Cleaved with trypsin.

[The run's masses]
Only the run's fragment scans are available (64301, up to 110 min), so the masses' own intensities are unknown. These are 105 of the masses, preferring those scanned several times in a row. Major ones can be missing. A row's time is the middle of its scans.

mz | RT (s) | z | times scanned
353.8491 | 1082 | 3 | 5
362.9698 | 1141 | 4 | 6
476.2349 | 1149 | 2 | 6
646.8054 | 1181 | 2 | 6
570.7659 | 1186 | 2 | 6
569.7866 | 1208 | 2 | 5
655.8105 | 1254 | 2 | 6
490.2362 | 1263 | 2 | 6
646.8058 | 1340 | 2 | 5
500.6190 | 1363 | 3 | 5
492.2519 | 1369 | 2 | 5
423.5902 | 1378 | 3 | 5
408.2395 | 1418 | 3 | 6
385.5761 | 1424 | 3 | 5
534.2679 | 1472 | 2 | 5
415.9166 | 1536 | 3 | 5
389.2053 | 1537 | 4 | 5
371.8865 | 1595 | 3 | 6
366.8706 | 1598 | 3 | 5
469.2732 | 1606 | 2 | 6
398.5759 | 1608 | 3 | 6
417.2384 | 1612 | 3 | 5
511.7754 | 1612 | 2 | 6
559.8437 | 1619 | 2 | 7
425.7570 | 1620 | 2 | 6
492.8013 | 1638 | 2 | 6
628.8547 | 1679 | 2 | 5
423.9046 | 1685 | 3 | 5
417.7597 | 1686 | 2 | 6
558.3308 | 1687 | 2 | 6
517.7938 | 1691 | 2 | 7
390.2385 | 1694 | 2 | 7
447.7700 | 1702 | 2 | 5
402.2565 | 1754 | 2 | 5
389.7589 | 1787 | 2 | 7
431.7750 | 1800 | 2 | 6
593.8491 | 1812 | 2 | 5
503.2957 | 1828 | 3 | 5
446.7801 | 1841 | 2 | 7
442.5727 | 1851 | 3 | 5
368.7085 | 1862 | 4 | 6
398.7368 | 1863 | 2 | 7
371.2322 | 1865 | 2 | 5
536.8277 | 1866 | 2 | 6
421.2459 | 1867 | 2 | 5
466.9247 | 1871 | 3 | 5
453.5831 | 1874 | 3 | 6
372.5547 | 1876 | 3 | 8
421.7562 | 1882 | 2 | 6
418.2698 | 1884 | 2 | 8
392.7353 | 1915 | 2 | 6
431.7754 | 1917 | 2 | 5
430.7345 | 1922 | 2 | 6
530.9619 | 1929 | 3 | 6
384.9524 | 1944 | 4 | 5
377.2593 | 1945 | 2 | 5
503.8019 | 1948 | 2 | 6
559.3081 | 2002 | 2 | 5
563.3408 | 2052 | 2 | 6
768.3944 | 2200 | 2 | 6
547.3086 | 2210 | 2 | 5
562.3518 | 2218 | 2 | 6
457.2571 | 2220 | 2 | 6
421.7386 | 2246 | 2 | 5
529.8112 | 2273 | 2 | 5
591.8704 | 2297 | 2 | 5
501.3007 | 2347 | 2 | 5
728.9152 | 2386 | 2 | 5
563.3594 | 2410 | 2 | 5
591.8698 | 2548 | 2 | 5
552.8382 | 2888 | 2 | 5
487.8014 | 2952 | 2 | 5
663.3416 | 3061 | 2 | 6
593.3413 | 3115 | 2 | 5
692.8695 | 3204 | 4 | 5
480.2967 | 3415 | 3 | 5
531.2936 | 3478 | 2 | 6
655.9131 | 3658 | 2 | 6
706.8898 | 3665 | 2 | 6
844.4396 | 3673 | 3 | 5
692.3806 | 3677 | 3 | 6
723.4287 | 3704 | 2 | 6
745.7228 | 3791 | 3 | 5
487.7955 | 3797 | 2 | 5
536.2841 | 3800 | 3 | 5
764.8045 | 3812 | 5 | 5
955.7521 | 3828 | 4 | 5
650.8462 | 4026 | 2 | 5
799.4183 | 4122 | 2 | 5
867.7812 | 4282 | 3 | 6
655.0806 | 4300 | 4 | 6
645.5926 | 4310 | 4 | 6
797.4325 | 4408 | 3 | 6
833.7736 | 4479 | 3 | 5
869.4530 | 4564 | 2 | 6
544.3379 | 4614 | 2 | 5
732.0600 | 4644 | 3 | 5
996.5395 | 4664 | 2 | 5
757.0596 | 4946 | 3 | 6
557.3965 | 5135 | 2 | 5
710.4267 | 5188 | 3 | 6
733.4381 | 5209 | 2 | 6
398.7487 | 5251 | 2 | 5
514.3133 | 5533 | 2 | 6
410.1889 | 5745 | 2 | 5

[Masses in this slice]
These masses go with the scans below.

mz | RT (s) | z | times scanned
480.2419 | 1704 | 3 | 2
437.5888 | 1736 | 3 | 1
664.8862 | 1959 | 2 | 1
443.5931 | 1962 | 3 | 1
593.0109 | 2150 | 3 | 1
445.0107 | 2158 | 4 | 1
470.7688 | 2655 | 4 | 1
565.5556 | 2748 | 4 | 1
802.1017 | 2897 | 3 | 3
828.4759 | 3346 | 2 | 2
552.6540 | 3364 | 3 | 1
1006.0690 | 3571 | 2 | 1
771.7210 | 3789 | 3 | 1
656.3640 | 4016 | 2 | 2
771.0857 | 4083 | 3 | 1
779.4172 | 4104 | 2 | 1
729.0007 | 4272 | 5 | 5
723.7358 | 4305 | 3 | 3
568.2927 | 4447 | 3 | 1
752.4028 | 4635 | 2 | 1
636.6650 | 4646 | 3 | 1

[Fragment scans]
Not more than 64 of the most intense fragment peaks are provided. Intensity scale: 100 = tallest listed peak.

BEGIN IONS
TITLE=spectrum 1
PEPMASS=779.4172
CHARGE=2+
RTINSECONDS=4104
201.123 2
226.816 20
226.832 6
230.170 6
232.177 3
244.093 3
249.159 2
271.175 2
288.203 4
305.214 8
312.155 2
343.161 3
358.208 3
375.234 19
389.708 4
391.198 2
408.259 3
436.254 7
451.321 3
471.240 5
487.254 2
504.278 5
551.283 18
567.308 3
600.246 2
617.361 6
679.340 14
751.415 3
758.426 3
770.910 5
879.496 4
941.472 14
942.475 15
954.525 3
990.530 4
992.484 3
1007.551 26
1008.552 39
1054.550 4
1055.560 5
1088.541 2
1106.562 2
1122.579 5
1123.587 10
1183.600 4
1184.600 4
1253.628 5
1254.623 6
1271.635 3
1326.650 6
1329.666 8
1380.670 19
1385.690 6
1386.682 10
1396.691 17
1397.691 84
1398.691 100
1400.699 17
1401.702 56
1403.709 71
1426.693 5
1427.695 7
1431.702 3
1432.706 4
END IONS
Rank 1: [+304.2071]-MDQVYIESIR (0.85); or [+304.2071]-MDQVYIESLR (0.10)
I/L variants: identical fragment masses.
Peaks accounted for (top candidate): 288.203 y2 +IR, 375.234 y3 +S, 504.278 y4 +E, 617.361 y5 +I, 879.496 y7 +VY, 1007.551 y8 +Q, 1122.579 y9 +D, 436.254 b1 +[+304.2071]-M, 551.283 b2 +D, 679.340 b3 +Q, 941.472 b5 +VY, 1054.550 b6 +I, 1183.600 b7 +E, 271.175 y2-NH3, 358.208 y3-NH3, 487.254 y4-NH3, 990.530 y8-NH3, 408.259 a1, 770.910 parent-NH3²⁺, 343.161 int DQV, 391.198 int QVY, 305.214 intact tag, 942.475 b5+i, 1055.560 b6+i, 1184.600 b7+i

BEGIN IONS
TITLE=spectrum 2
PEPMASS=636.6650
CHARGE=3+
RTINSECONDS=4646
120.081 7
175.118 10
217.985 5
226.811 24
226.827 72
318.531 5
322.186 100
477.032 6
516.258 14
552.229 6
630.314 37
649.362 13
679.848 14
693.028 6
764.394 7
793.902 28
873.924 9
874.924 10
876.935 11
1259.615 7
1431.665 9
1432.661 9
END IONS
Rank 1: [+304.2071]-YRYEDIDVLDFR (0.99)
Peaks accounted for: 175.118 y1 +R, 322.186 y2 +F, 649.362 y5 +VLD, 764.394 y6 +D, 516.258 b5²⁺, 1259.615 b7 +ID, 630.314 b7²⁺, 679.848 b8²⁺ +V, 793.902 b10²⁺ +LD, 120.081 imm. F

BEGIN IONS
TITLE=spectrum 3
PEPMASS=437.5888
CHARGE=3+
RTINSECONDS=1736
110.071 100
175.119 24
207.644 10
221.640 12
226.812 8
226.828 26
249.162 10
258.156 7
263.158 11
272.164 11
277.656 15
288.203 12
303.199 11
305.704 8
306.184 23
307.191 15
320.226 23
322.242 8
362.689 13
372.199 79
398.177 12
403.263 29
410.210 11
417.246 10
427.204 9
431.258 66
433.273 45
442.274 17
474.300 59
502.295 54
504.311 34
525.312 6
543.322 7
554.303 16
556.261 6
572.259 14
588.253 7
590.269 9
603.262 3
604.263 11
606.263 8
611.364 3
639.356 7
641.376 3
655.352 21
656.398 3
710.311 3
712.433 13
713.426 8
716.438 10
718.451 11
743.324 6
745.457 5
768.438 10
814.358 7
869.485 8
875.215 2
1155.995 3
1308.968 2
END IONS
Rank 1: [+304.2071]-HTLTHEIR (0.99)
Peaks accounted for: 175.119 y1 +R, 288.203 y2 +I, 417.246 y3 +E, 554.303 y4 +H, 277.656 y4²⁺, 655.352 y5 +T, 768.438 y6 +L, 869.485 y7 +T, 442.274 b1 +[+304.2071]-H, 221.640 b1²⁺, 543.322 b2 +T, 272.164 b2²⁺, 525.312 b2-H2O, 263.158 b2-H2O²⁺, 110.071 imm. H

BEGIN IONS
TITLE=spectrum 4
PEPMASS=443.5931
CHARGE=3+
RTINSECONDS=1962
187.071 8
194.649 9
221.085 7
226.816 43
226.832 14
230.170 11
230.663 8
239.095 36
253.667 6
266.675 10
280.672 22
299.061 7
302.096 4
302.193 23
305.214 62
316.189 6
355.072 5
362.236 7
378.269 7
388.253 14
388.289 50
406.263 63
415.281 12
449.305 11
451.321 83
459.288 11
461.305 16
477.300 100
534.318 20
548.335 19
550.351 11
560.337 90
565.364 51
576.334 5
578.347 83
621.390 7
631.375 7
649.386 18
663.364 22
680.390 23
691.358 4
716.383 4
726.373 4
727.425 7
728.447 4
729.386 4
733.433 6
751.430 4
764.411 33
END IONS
Rank 1: [+304.2071]-TATADNK[+304.2071] (0.99)
Peaks accounted for: 451.321 y1 +K[+304.2071], 565.364 y2 +N, 680.390 y3 +D, 751.430 y4 +A, 406.263 b1 +[+304.2071]-T, 477.300 b2 +A, 578.347 b3 +T, 649.386 b4 +A, 764.411 b5 +D, 548.335 y2-NH3, 663.364 y3-NH3, 459.288 b2-H2O, 560.337 b3-H2O, 631.375 b4-H2O, 378.269 a1, 449.305 a2, 550.351 a3, 621.390 a4, 187.071 int AD, 305.214 intact tag

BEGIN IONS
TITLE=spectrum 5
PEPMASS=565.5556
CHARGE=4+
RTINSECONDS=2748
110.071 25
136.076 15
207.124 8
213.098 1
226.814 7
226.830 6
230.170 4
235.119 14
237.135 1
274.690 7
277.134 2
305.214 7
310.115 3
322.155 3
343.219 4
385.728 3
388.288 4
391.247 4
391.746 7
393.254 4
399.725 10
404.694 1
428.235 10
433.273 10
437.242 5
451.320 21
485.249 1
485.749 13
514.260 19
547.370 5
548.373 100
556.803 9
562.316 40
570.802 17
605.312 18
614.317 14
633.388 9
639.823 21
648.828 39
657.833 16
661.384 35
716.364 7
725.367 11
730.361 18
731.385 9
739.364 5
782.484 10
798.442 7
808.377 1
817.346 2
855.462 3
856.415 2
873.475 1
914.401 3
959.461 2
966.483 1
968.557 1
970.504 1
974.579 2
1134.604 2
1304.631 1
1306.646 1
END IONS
Rank 1: [+304.2071]-QEVHGN[+0.9840]GLSSYPHPK[+304.2071] (0.99)
Peaks accounted for: 451.320 y1 +K[+304.2071], 548.373 y2 +P, 274.690 y2²⁺, 343.219 y3²⁺ +H, 782.484 y4 +P, 391.746 y4²⁺, 731.385 y11²⁺, 433.273 b1 +[+304.2071]-Q, 562.316 b2 +E, 661.384 b3 +V, 798.442 b4 +H, 399.725 b4²⁺, 855.462 b5 +G, 428.235 b5²⁺, 485.749 b6²⁺ +N[+0.9840], 514.260 b7²⁺ +G, 570.802 b8²⁺ +L, 614.317 b9²⁺ +S, 657.833 b10²⁺ +S, 739.364 b11²⁺ +Y, 856.415 b13²⁺ +PH, 605.312 b9-H2O²⁺, 648.828 b10-H2O²⁺, 730.361 b11-H2O²⁺, 633.388 a3, 207.124 int PH-CO, 235.119 int PH, 237.135 int VH, 310.115 int HGN[+0.9840], 110.071 imm. H, 136.076 imm. Y, 305.214 intact tag

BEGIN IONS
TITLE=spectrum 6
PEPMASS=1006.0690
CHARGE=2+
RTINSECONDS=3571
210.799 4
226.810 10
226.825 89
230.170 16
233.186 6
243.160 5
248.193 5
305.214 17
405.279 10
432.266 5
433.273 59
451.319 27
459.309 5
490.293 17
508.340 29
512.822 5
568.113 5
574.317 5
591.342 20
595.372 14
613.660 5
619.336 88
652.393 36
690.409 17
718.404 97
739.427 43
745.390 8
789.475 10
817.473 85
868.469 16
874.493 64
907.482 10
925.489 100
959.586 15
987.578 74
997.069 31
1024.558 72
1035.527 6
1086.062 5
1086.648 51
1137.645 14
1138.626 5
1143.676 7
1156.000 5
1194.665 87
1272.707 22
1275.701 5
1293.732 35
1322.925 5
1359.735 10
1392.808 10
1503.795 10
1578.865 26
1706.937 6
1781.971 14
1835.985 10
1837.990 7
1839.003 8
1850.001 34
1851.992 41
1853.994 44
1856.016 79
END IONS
Rank 1: [+304.2071]-QGEVVGIVGESGSGK[+304.2071] (0.99)
Peaks accounted for: 451.319 y1 +K[+304.2071], 508.340 y2 +G, 595.372 y3 +S, 652.393 y4 +G, 739.427 y5 +S, 868.469 y6 +E, 925.489 y7 +G, 1024.558 y8 +V, 1137.645 y9 +I, 1194.665 y10 +G, 1293.732 y11 +V, 1392.808 y12 +V, 1578.865 y14 +GE, 433.273 b1 +[+304.2071]-Q, 490.293 b2 +G, 619.336 b3 +E, 718.404 b4 +V, 817.473 b5 +V, 874.493 b6 +G, 987.578 b7 +I, 1086.648 b8 +V, 1143.676 b9 +G, 1272.707 b10 +E, 1359.735 b11 +S, 1503.795 b13 +GS, 907.482 y7-H2O, 405.279 a1, 591.342 a3, 690.409 a4, 789.475 a5, 959.586 a7, 997.069 parent-H2O²⁺, 305.214 intact tag

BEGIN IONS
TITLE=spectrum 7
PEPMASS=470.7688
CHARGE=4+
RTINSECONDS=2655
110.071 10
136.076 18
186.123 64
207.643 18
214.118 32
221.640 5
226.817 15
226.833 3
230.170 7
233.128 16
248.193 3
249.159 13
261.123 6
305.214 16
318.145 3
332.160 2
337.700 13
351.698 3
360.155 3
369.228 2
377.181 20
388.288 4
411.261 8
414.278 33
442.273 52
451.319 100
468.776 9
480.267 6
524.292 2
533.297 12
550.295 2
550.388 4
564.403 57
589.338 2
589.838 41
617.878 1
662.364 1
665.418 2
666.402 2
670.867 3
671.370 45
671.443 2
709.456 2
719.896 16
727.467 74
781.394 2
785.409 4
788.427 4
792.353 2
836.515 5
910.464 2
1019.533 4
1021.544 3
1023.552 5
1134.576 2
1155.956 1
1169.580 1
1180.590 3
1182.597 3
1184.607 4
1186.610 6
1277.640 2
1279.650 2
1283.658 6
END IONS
Rank 1: [+304.2071]-HPYLEDRDVK[+304.2071] (0.99)
Peaks accounted for: 451.319 y1 +K[+304.2071], 550.388 y2 +V, 665.418 y3 +D, 411.261 y4²⁺ +R, 468.776 y5²⁺ +D, 533.297 y6²⁺ +E, 589.838 y7²⁺ +L, 671.370 y8²⁺ +Y, 719.896 y9²⁺ +P, 480.267 y9³⁺, 442.273 b1 +[+304.2071]-H, 221.640 b1²⁺, 351.698 b3²⁺ +PY, 524.292 y6-H2O²⁺, 662.364 y8-H2O²⁺, 414.278 a1, 233.128 int PY-CO, 261.123 int PY, 110.071 imm. H, 136.076 imm. Y, 305.214 intact tag

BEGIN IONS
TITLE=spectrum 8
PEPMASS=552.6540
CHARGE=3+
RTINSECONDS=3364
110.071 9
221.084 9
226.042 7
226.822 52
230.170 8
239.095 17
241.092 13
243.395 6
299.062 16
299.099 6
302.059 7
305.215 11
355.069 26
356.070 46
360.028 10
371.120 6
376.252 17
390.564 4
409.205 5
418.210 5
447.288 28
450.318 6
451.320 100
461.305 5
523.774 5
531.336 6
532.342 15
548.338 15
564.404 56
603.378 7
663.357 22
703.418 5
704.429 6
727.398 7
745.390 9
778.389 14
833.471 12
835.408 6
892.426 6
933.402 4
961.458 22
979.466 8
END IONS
Rank 1: [+304.2071]-AATDN[+0.9840]GGSLIK[+304.2071] (0.99)
Peaks accounted for: 451.320 y1 +K[+304.2071], 564.404 y2 +I, 376.252 b1 +[+304.2071]-A, 447.288 b2 +A, 548.338 b3 +T, 663.357 b4 +D, 778.389 b5 +N[+0.9840], 835.408 b6 +G, 892.426 b7 +G, 979.466 b8 +S, 961.458 b8-H2O, 305.215 intact tag

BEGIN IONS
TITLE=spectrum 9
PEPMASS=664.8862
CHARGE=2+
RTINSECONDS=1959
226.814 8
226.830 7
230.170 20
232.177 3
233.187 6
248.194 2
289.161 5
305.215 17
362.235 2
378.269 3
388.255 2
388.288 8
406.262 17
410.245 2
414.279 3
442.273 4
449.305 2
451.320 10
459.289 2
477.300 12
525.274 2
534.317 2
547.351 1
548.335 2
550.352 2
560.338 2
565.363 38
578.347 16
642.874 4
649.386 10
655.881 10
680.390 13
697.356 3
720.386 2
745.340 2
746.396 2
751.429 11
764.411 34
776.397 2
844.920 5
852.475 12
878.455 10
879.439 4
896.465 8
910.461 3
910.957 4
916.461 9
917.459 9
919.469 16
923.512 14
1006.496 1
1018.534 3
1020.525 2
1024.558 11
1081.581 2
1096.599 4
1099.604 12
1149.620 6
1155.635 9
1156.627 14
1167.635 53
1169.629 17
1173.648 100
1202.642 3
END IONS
Same neutral mass as scan 4, in a different charge state and at about the same time. Recurring here: scan 4's b2, b3, b4, b5, y1, y2, y3 and y4.
Rank 1: [+304.2071]-TATADNK[+304.2071] (0.99)
Peaks accounted for: 451.320 y1 +K[+304.2071], 565.363 y2 +N, 680.390 y3 +D, 751.429 y4 +A, 852.475 y5 +T, 923.512 y6 +A, 406.262 b1 +[+304.2071]-T, 477.300 b2 +A, 578.347 b3 +T, 649.386 b4 +A, 764.411 b5 +D, 878.455 b6 +N, 547.351 y2-H2O, 548.335 y2-NH3, 459.289 b2-H2O, 560.338 b3-H2O, 746.396 b5-H2O, 378.269 a1, 449.305 a2, 550.352 a3, 655.881 parent-H2O²⁺, 305.215 intact tag

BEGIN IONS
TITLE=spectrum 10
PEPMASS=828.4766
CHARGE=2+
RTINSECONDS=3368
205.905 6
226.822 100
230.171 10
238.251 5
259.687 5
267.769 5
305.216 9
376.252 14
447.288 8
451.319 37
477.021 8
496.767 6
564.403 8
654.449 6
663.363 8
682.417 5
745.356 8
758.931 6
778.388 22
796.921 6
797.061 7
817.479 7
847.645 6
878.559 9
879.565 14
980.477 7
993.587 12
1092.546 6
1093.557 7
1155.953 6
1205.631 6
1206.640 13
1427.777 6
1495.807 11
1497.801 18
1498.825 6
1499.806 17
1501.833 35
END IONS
Same neutral mass as scan 8, in a different charge state and at about the same time. Recurring here: that scan's b1, b2, b4, b5, y1 and y2.
Rank 1: [+304.2071]-AATDN[+0.9840]GGSLIK[+304.2071] (0.99)
Peaks accounted for: 451.319 y1 +K[+304.2071], 564.403 y2 +I, 878.559 y6, 993.587 y7 +N[+0.9840], 376.252 b1 +[+304.2071]-A, 447.288 b2 +A, 663.363 b4 +TD, 778.388 b5 +N[+0.9840], 1092.546 b9, 1205.631 b10 +I, 305.216 intact tag, 1093.557 b9+i

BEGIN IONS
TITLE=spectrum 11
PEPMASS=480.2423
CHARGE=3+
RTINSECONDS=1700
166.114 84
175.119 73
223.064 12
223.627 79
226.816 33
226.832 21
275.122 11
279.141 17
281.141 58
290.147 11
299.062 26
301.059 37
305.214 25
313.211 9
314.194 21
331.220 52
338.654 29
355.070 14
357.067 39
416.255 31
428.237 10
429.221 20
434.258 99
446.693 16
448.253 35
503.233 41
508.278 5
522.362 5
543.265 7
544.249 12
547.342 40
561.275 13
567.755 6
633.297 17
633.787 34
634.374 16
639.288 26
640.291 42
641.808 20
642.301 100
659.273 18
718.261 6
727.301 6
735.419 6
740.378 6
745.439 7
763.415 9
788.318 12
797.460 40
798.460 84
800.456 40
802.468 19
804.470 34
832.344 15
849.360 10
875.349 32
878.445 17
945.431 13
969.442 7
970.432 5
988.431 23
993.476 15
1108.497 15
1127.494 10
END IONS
Rank 1: [+304.2071]-EISEDDDRR (0.99)
Peaks accounted for: 175.119 y1 +R, 331.220 y2 +R, 166.114 y2²⁺, 223.627 y3²⁺ +D, 561.275 y4 +D, 281.141 y4²⁺, 338.654 y5²⁺ +D, 446.693 y7²⁺ +SE, 503.233 y8²⁺ +I, 434.258 b1 +[+304.2071]-E, 547.342 b2 +I, 634.374 b3 +S, 763.415 b4 +E, 878.445 b5 +D, 993.476 b6 +D, 1108.497 b7 +D, 313.211 y2-H2O, 314.194 y2-NH3, 428.237 y3-H2O, 429.221 y3-NH3, 543.265 y4-H2O, 544.249 y4-NH3, 659.273 y5-NH3, 788.318 y6-NH3, 875.349 y7-NH3, 988.431 y8-NH3, 735.419 a4, 305.214 intact tag

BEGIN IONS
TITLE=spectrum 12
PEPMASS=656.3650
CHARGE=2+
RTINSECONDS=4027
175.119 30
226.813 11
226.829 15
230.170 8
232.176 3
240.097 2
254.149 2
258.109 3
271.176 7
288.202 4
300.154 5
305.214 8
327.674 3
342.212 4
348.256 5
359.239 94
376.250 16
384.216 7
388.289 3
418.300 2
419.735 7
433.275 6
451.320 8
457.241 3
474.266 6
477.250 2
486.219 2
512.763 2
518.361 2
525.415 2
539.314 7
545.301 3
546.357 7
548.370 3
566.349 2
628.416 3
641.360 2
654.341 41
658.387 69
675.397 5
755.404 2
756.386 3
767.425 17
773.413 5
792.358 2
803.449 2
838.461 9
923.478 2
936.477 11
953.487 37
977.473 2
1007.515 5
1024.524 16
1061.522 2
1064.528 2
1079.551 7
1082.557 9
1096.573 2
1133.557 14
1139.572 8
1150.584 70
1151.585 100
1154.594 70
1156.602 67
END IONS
Rank 1: [+304.2071]-AYDLADAIR (0.99)
Peaks accounted for: 175.119 y1 +R, 288.202 y2 +I, 359.239 y3 +A, 474.266 y4 +D, 545.301 y5 +A, 658.387 y6 +L, 773.413 y7 +D, 936.477 y8 +Y, 376.250 b1 +[+304.2071]-A, 539.314 b2 +Y, 654.341 b3 +D, 767.425 b4 +L, 838.461 b5 +A, 953.487 b6 +D, 1024.524 b7 +A, 271.176 y2-NH3, 342.212 y3-NH3, 457.241 y4-NH3, 641.360 y6-NH3, 755.404 y7-H2O, 756.386 y7-NH3, 348.256 a1, 258.109 int ADA, 300.154 int DLA, 305.214 intact tag

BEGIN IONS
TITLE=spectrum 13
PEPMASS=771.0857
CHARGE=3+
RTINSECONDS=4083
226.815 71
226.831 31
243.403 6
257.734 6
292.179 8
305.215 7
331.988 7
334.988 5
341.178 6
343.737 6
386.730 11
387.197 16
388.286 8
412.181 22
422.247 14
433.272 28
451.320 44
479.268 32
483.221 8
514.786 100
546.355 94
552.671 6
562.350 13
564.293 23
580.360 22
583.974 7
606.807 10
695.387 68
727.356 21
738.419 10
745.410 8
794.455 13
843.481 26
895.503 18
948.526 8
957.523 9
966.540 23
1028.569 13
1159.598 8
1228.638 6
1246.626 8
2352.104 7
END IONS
Rank 1: [+304.2071]-QIPEANAMSVATVDEK[+304.2071] (0.99)
Peaks accounted for: 451.320 y1 +K[+304.2071], 580.360 y2 +E, 695.387 y3 +D, 794.455 y4 +V, 895.503 y5 +T, 966.540 y6 +A, 433.272 b1 +[+304.2071]-Q, 546.355 b2 +I, 843.481 b5 +PEA, 957.523 b6 +N, 1028.569 b7 +A, 1159.598 b8 +M, 1246.626 b9 +S, 562.350 y2-H2O, 948.526 y6-H2O, 1228.638 b9-H2O, 412.181 int PEAN, 483.221 int PEANA, 305.215 intact tag

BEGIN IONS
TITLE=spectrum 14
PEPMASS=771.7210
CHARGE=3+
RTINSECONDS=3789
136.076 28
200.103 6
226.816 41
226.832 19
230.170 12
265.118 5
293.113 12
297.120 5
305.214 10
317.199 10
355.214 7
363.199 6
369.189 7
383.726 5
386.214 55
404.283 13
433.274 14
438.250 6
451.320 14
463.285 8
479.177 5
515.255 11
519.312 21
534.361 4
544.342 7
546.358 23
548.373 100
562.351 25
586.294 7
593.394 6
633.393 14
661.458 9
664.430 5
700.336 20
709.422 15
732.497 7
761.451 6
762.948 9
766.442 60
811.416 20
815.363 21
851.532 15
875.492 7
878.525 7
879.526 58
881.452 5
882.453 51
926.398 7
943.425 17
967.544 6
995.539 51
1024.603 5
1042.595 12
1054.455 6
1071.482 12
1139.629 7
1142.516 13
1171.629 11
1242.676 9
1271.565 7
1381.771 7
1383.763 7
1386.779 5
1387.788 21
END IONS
Rank 1: [+304.2071]-QLYGLYEAQQDNAEPNR (0.99)
Peaks accounted for: 386.214 y3 +PNR, 515.255 y4 +E, 586.294 y5 +A, 700.336 y6 +N, 815.363 y7 +D, 943.425 y8 +Q, 1071.482 y9 +Q, 1142.516 y10 +A, 1271.565 y11 +E, 433.274 b1 +[+304.2071]-Q, 546.358 b2 +L, 709.422 b3 +Y, 766.442 b4 +G, 879.526 b5 +L, 1042.595 b6 +Y, 1171.629 b7 +E, 1242.676 b8 +A, 369.189 y3-NH3, 926.398 y8-NH3, 1054.455 y9-NH3, 851.532 a5, 200.103 int AQ, 265.118 int YE-CO, 293.113 int YE, 136.076 imm. Y, 305.214 intact tag
Probably co-isolated: [+304.2071]-VDYEAIPK[+304.2071] [z=2] - 451.320 y1, 519.312 b2, 548.373 y2, 661.458 y3, 732.497 y4, 811.416 b4, 882.453 b5, 995.539 b6, 1024.603 y6, 1139.629 y7

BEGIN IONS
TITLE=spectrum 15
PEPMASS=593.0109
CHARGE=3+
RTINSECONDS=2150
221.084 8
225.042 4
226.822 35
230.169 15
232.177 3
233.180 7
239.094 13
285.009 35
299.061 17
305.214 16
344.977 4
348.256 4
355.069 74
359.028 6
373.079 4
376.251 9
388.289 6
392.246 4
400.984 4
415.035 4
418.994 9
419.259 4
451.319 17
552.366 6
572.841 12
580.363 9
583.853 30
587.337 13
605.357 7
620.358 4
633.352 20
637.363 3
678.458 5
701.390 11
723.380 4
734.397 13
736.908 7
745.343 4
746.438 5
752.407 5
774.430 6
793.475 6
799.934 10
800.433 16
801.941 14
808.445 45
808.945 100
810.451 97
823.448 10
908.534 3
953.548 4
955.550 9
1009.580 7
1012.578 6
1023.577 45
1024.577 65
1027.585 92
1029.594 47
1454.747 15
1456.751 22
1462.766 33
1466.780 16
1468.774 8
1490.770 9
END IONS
Rank 1: [+304.2071]-AQELSHEAK[+304.2071]R (0.90)
Peaks accounted for: 678.458 y3 +AK[+304.2071]R, 572.841 y7²⁺, 637.363 y8²⁺ +E, 701.390 y9²⁺ +Q, 376.251 b1 +[+304.2071]-A, 633.352 b3 +QE, 746.438 b4 +L, 348.256 a1, 605.357 a3, 587.337 parent-NH3³⁺, 305.214 intact tag

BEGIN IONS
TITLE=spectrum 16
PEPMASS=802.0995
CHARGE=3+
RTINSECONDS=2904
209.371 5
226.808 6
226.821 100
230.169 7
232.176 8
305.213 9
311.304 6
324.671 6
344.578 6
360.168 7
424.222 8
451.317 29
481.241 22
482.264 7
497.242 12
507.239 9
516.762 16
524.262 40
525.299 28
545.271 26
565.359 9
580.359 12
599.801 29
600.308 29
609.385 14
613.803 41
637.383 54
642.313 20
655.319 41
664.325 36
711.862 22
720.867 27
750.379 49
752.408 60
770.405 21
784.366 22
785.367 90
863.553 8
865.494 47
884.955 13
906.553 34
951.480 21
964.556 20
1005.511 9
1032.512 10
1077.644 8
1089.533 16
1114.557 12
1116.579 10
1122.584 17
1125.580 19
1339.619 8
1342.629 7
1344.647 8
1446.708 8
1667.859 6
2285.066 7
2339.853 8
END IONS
Rank 1: [+304.2071]-YQGGHNAGHTLVIN[+0.9840]GEK[+304.2071] (0.98)
Peaks accounted for: 451.317 y1 +K[+304.2071], 580.359 y2 +E, 637.383 y3 +G, 752.408 y4 +N[+0.9840], 865.494 y5 +I, 964.556 y6 +V, 1077.644 y7 +L, 424.222 b5²⁺, 481.241 b6²⁺ +N, 1032.512 b7 +A, 516.762 b7²⁺, 1089.533 b8 +G, 545.271 b8²⁺, 613.803 b9²⁺ +H, 664.325 b10²⁺ +T, 720.867 b11²⁺ +L, 770.405 b12²⁺ +V, 655.319 b10-H2O²⁺, 711.862 b11-H2O²⁺, 305.213 intact tag

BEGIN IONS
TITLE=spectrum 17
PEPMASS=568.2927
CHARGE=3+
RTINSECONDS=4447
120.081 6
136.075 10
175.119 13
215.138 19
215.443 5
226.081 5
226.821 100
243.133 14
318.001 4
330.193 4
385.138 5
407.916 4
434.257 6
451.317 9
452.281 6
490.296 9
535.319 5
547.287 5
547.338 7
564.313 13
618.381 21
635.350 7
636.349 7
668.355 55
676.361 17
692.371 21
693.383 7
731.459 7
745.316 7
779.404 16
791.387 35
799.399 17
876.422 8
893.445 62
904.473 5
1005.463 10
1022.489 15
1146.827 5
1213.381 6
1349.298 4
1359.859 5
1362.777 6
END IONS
Rank 1: [+304.2071]-FTDMIDGQ[+0.9840]TITR (0.98)
Peaks accounted for: 175.119 y1 +R, 490.296 y4 +TIT, 676.361 y6 +GQ[+0.9840], 791.387 y7 +D, 904.473 y8 +I, 452.281 b1 +[+304.2071]-F, 668.355 b3 +TD, 799.399 b4 +M, 535.319 b2-H2O, 120.081 imm. F

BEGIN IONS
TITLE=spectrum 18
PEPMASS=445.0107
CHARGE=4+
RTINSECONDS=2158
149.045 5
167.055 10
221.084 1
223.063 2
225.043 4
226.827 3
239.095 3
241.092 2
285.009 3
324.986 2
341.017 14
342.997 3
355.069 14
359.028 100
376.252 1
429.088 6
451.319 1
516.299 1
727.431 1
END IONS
Rank 1: [+304.2071]-AQELSHEAK[+304.2071]R (0.90)
Peaks accounted for: 226.827 y3³⁺ +AK[+304.2071]R, 516.299 y6²⁺ +SHE, 376.252 b1 +[+304.2071]-A

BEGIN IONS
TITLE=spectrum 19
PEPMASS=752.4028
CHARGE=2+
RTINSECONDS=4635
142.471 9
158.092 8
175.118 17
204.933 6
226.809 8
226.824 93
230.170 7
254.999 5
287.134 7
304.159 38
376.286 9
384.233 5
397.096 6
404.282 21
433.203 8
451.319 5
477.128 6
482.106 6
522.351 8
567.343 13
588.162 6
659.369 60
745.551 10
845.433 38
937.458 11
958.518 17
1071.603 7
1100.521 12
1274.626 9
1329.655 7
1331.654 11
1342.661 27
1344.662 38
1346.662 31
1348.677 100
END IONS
Rank 1: [+304.2071]-VYYDLLEQ[+0.9840]R (0.99)
Peaks accounted for: 175.118 y1 +R, 304.159 y2 +Q[+0.9840], 433.203 y3 +E, 659.369 y5 +LL, 937.458 y7 +YD, 1100.521 y8 +Y, 404.282 b1 +[+304.2071]-V, 567.343 b2 +Y, 845.433 b4 +YD, 958.518 b5 +L, 1071.603 b6 +L, 158.092 y1-NH3, 287.134 y2-NH3, 376.286 a1

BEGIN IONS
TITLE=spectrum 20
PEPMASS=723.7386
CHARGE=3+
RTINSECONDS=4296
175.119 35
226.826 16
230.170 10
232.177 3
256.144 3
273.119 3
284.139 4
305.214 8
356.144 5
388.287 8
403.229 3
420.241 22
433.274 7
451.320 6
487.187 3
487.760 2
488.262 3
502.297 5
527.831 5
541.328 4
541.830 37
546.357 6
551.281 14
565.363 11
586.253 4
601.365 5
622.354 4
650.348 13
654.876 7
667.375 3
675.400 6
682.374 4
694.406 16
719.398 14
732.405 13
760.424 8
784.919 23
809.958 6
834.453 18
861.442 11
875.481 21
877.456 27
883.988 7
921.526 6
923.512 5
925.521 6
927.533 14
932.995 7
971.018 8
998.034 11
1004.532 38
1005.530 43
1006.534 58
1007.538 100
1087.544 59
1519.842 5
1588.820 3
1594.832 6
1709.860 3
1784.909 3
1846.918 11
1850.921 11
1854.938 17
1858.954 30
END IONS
Rank 1: [+304.2071]-DMVK[+304.2071]PEEMVVLDR (0.90)
Peaks accounted for: 175.119 y1 +R, 403.229 y3 +LD, 502.297 y4 +V, 601.365 y5 +V, 732.405 y6 +M, 861.442 y7 +E, 1087.544 y9 +PE, 1519.842 y10 +K[+304.2071], 760.424 y10²⁺, 809.958 y11²⁺ +V, 875.481 y12²⁺ +M, 420.241 b1 +[+304.2071]-D, 551.281 b2 +M, 650.348 b3 +V, 541.830 b4²⁺ +K[+304.2071], 654.876 b6²⁺ +PE, 719.398 b7²⁺ +E, 784.919 b8²⁺ +M, 834.453 b9²⁺ +V, 883.988 b10²⁺ +V, 998.034 b12²⁺ +LD, 273.119 y2-NH3, 622.354 a3, 356.144 int PEE, 487.187 int PEEM, 586.253 int PEEMV, 305.214 intact tag
Probably co-isolated: [+304.2071]-QLESDPWSNIENK[+304.2071] [z=3] - 451.320 y1, 546.357 b2, 565.363 y2, 675.400 b3, 694.406 y3, 877.456 b5, 921.526 y5

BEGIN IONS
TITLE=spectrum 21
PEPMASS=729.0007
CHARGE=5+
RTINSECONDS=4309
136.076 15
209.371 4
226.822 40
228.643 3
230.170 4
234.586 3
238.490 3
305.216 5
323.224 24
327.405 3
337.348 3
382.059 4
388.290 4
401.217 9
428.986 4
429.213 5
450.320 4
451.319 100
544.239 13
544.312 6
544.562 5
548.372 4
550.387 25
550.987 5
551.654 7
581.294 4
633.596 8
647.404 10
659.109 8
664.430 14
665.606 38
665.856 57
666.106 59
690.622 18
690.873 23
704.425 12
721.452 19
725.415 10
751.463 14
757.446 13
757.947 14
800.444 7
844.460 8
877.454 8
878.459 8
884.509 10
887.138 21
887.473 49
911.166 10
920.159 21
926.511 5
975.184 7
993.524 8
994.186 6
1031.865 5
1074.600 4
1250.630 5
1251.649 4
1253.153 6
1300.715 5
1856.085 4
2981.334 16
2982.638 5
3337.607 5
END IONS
Rank 1: unassigned

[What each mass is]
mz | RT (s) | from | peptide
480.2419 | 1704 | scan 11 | [+304.2071]-EISEDDDRR
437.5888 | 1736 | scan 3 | [+304.2071]-HTLTHEIR
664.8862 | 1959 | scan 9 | [+304.2071]-TATADNK[+304.2071]
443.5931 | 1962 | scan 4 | [+304.2071]-TATADNK[+304.2071]
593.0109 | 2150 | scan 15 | [+304.2071]-AQELSHEAK[+304.2071]R
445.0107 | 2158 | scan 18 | [+304.2071]-AQELSHEAK[+304.2071]R
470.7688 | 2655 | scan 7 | [+304.2071]-HPYLEDRDVK[+304.2071]
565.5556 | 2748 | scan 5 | [+304.2071]-QEVHGN[+0.9840]GLSSYPHPK[+304.2071]
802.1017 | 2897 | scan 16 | [+304.2071]-YQGGHNAGHTLVIN[+0.9840]GEK[+304.2071]
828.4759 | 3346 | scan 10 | [+304.2071]-AATDN[+0.9840]GGSLIK[+304.2071]
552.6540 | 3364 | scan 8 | [+304.2071]-AATDN[+0.9840]GGSLIK[+304.2071]
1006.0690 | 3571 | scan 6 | [+304.2071]-QGEVVGIVGESGSGK[+304.2071]
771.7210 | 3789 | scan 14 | [+304.2071]-QLYGLYEAQQDNAEPNR
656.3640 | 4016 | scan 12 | [+304.2071]-AYDLADAIR
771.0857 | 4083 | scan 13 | [+304.2071]-QIPEANAMSVATVDEK[+304.2071]
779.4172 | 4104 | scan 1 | [+304.2071]-MDQVYIESIR
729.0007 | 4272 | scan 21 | unlabelled
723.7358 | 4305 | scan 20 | [+304.2071]-DMVK[+304.2071]PEEMVVLDR
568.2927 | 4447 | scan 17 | [+304.2071]-FTDMIDGQ[+0.9840]TITR
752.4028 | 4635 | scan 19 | [+304.2071]-VYYDLLEQ[+0.9840]R
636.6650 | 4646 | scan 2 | [+304.2071]-YRYEDIDVLDFR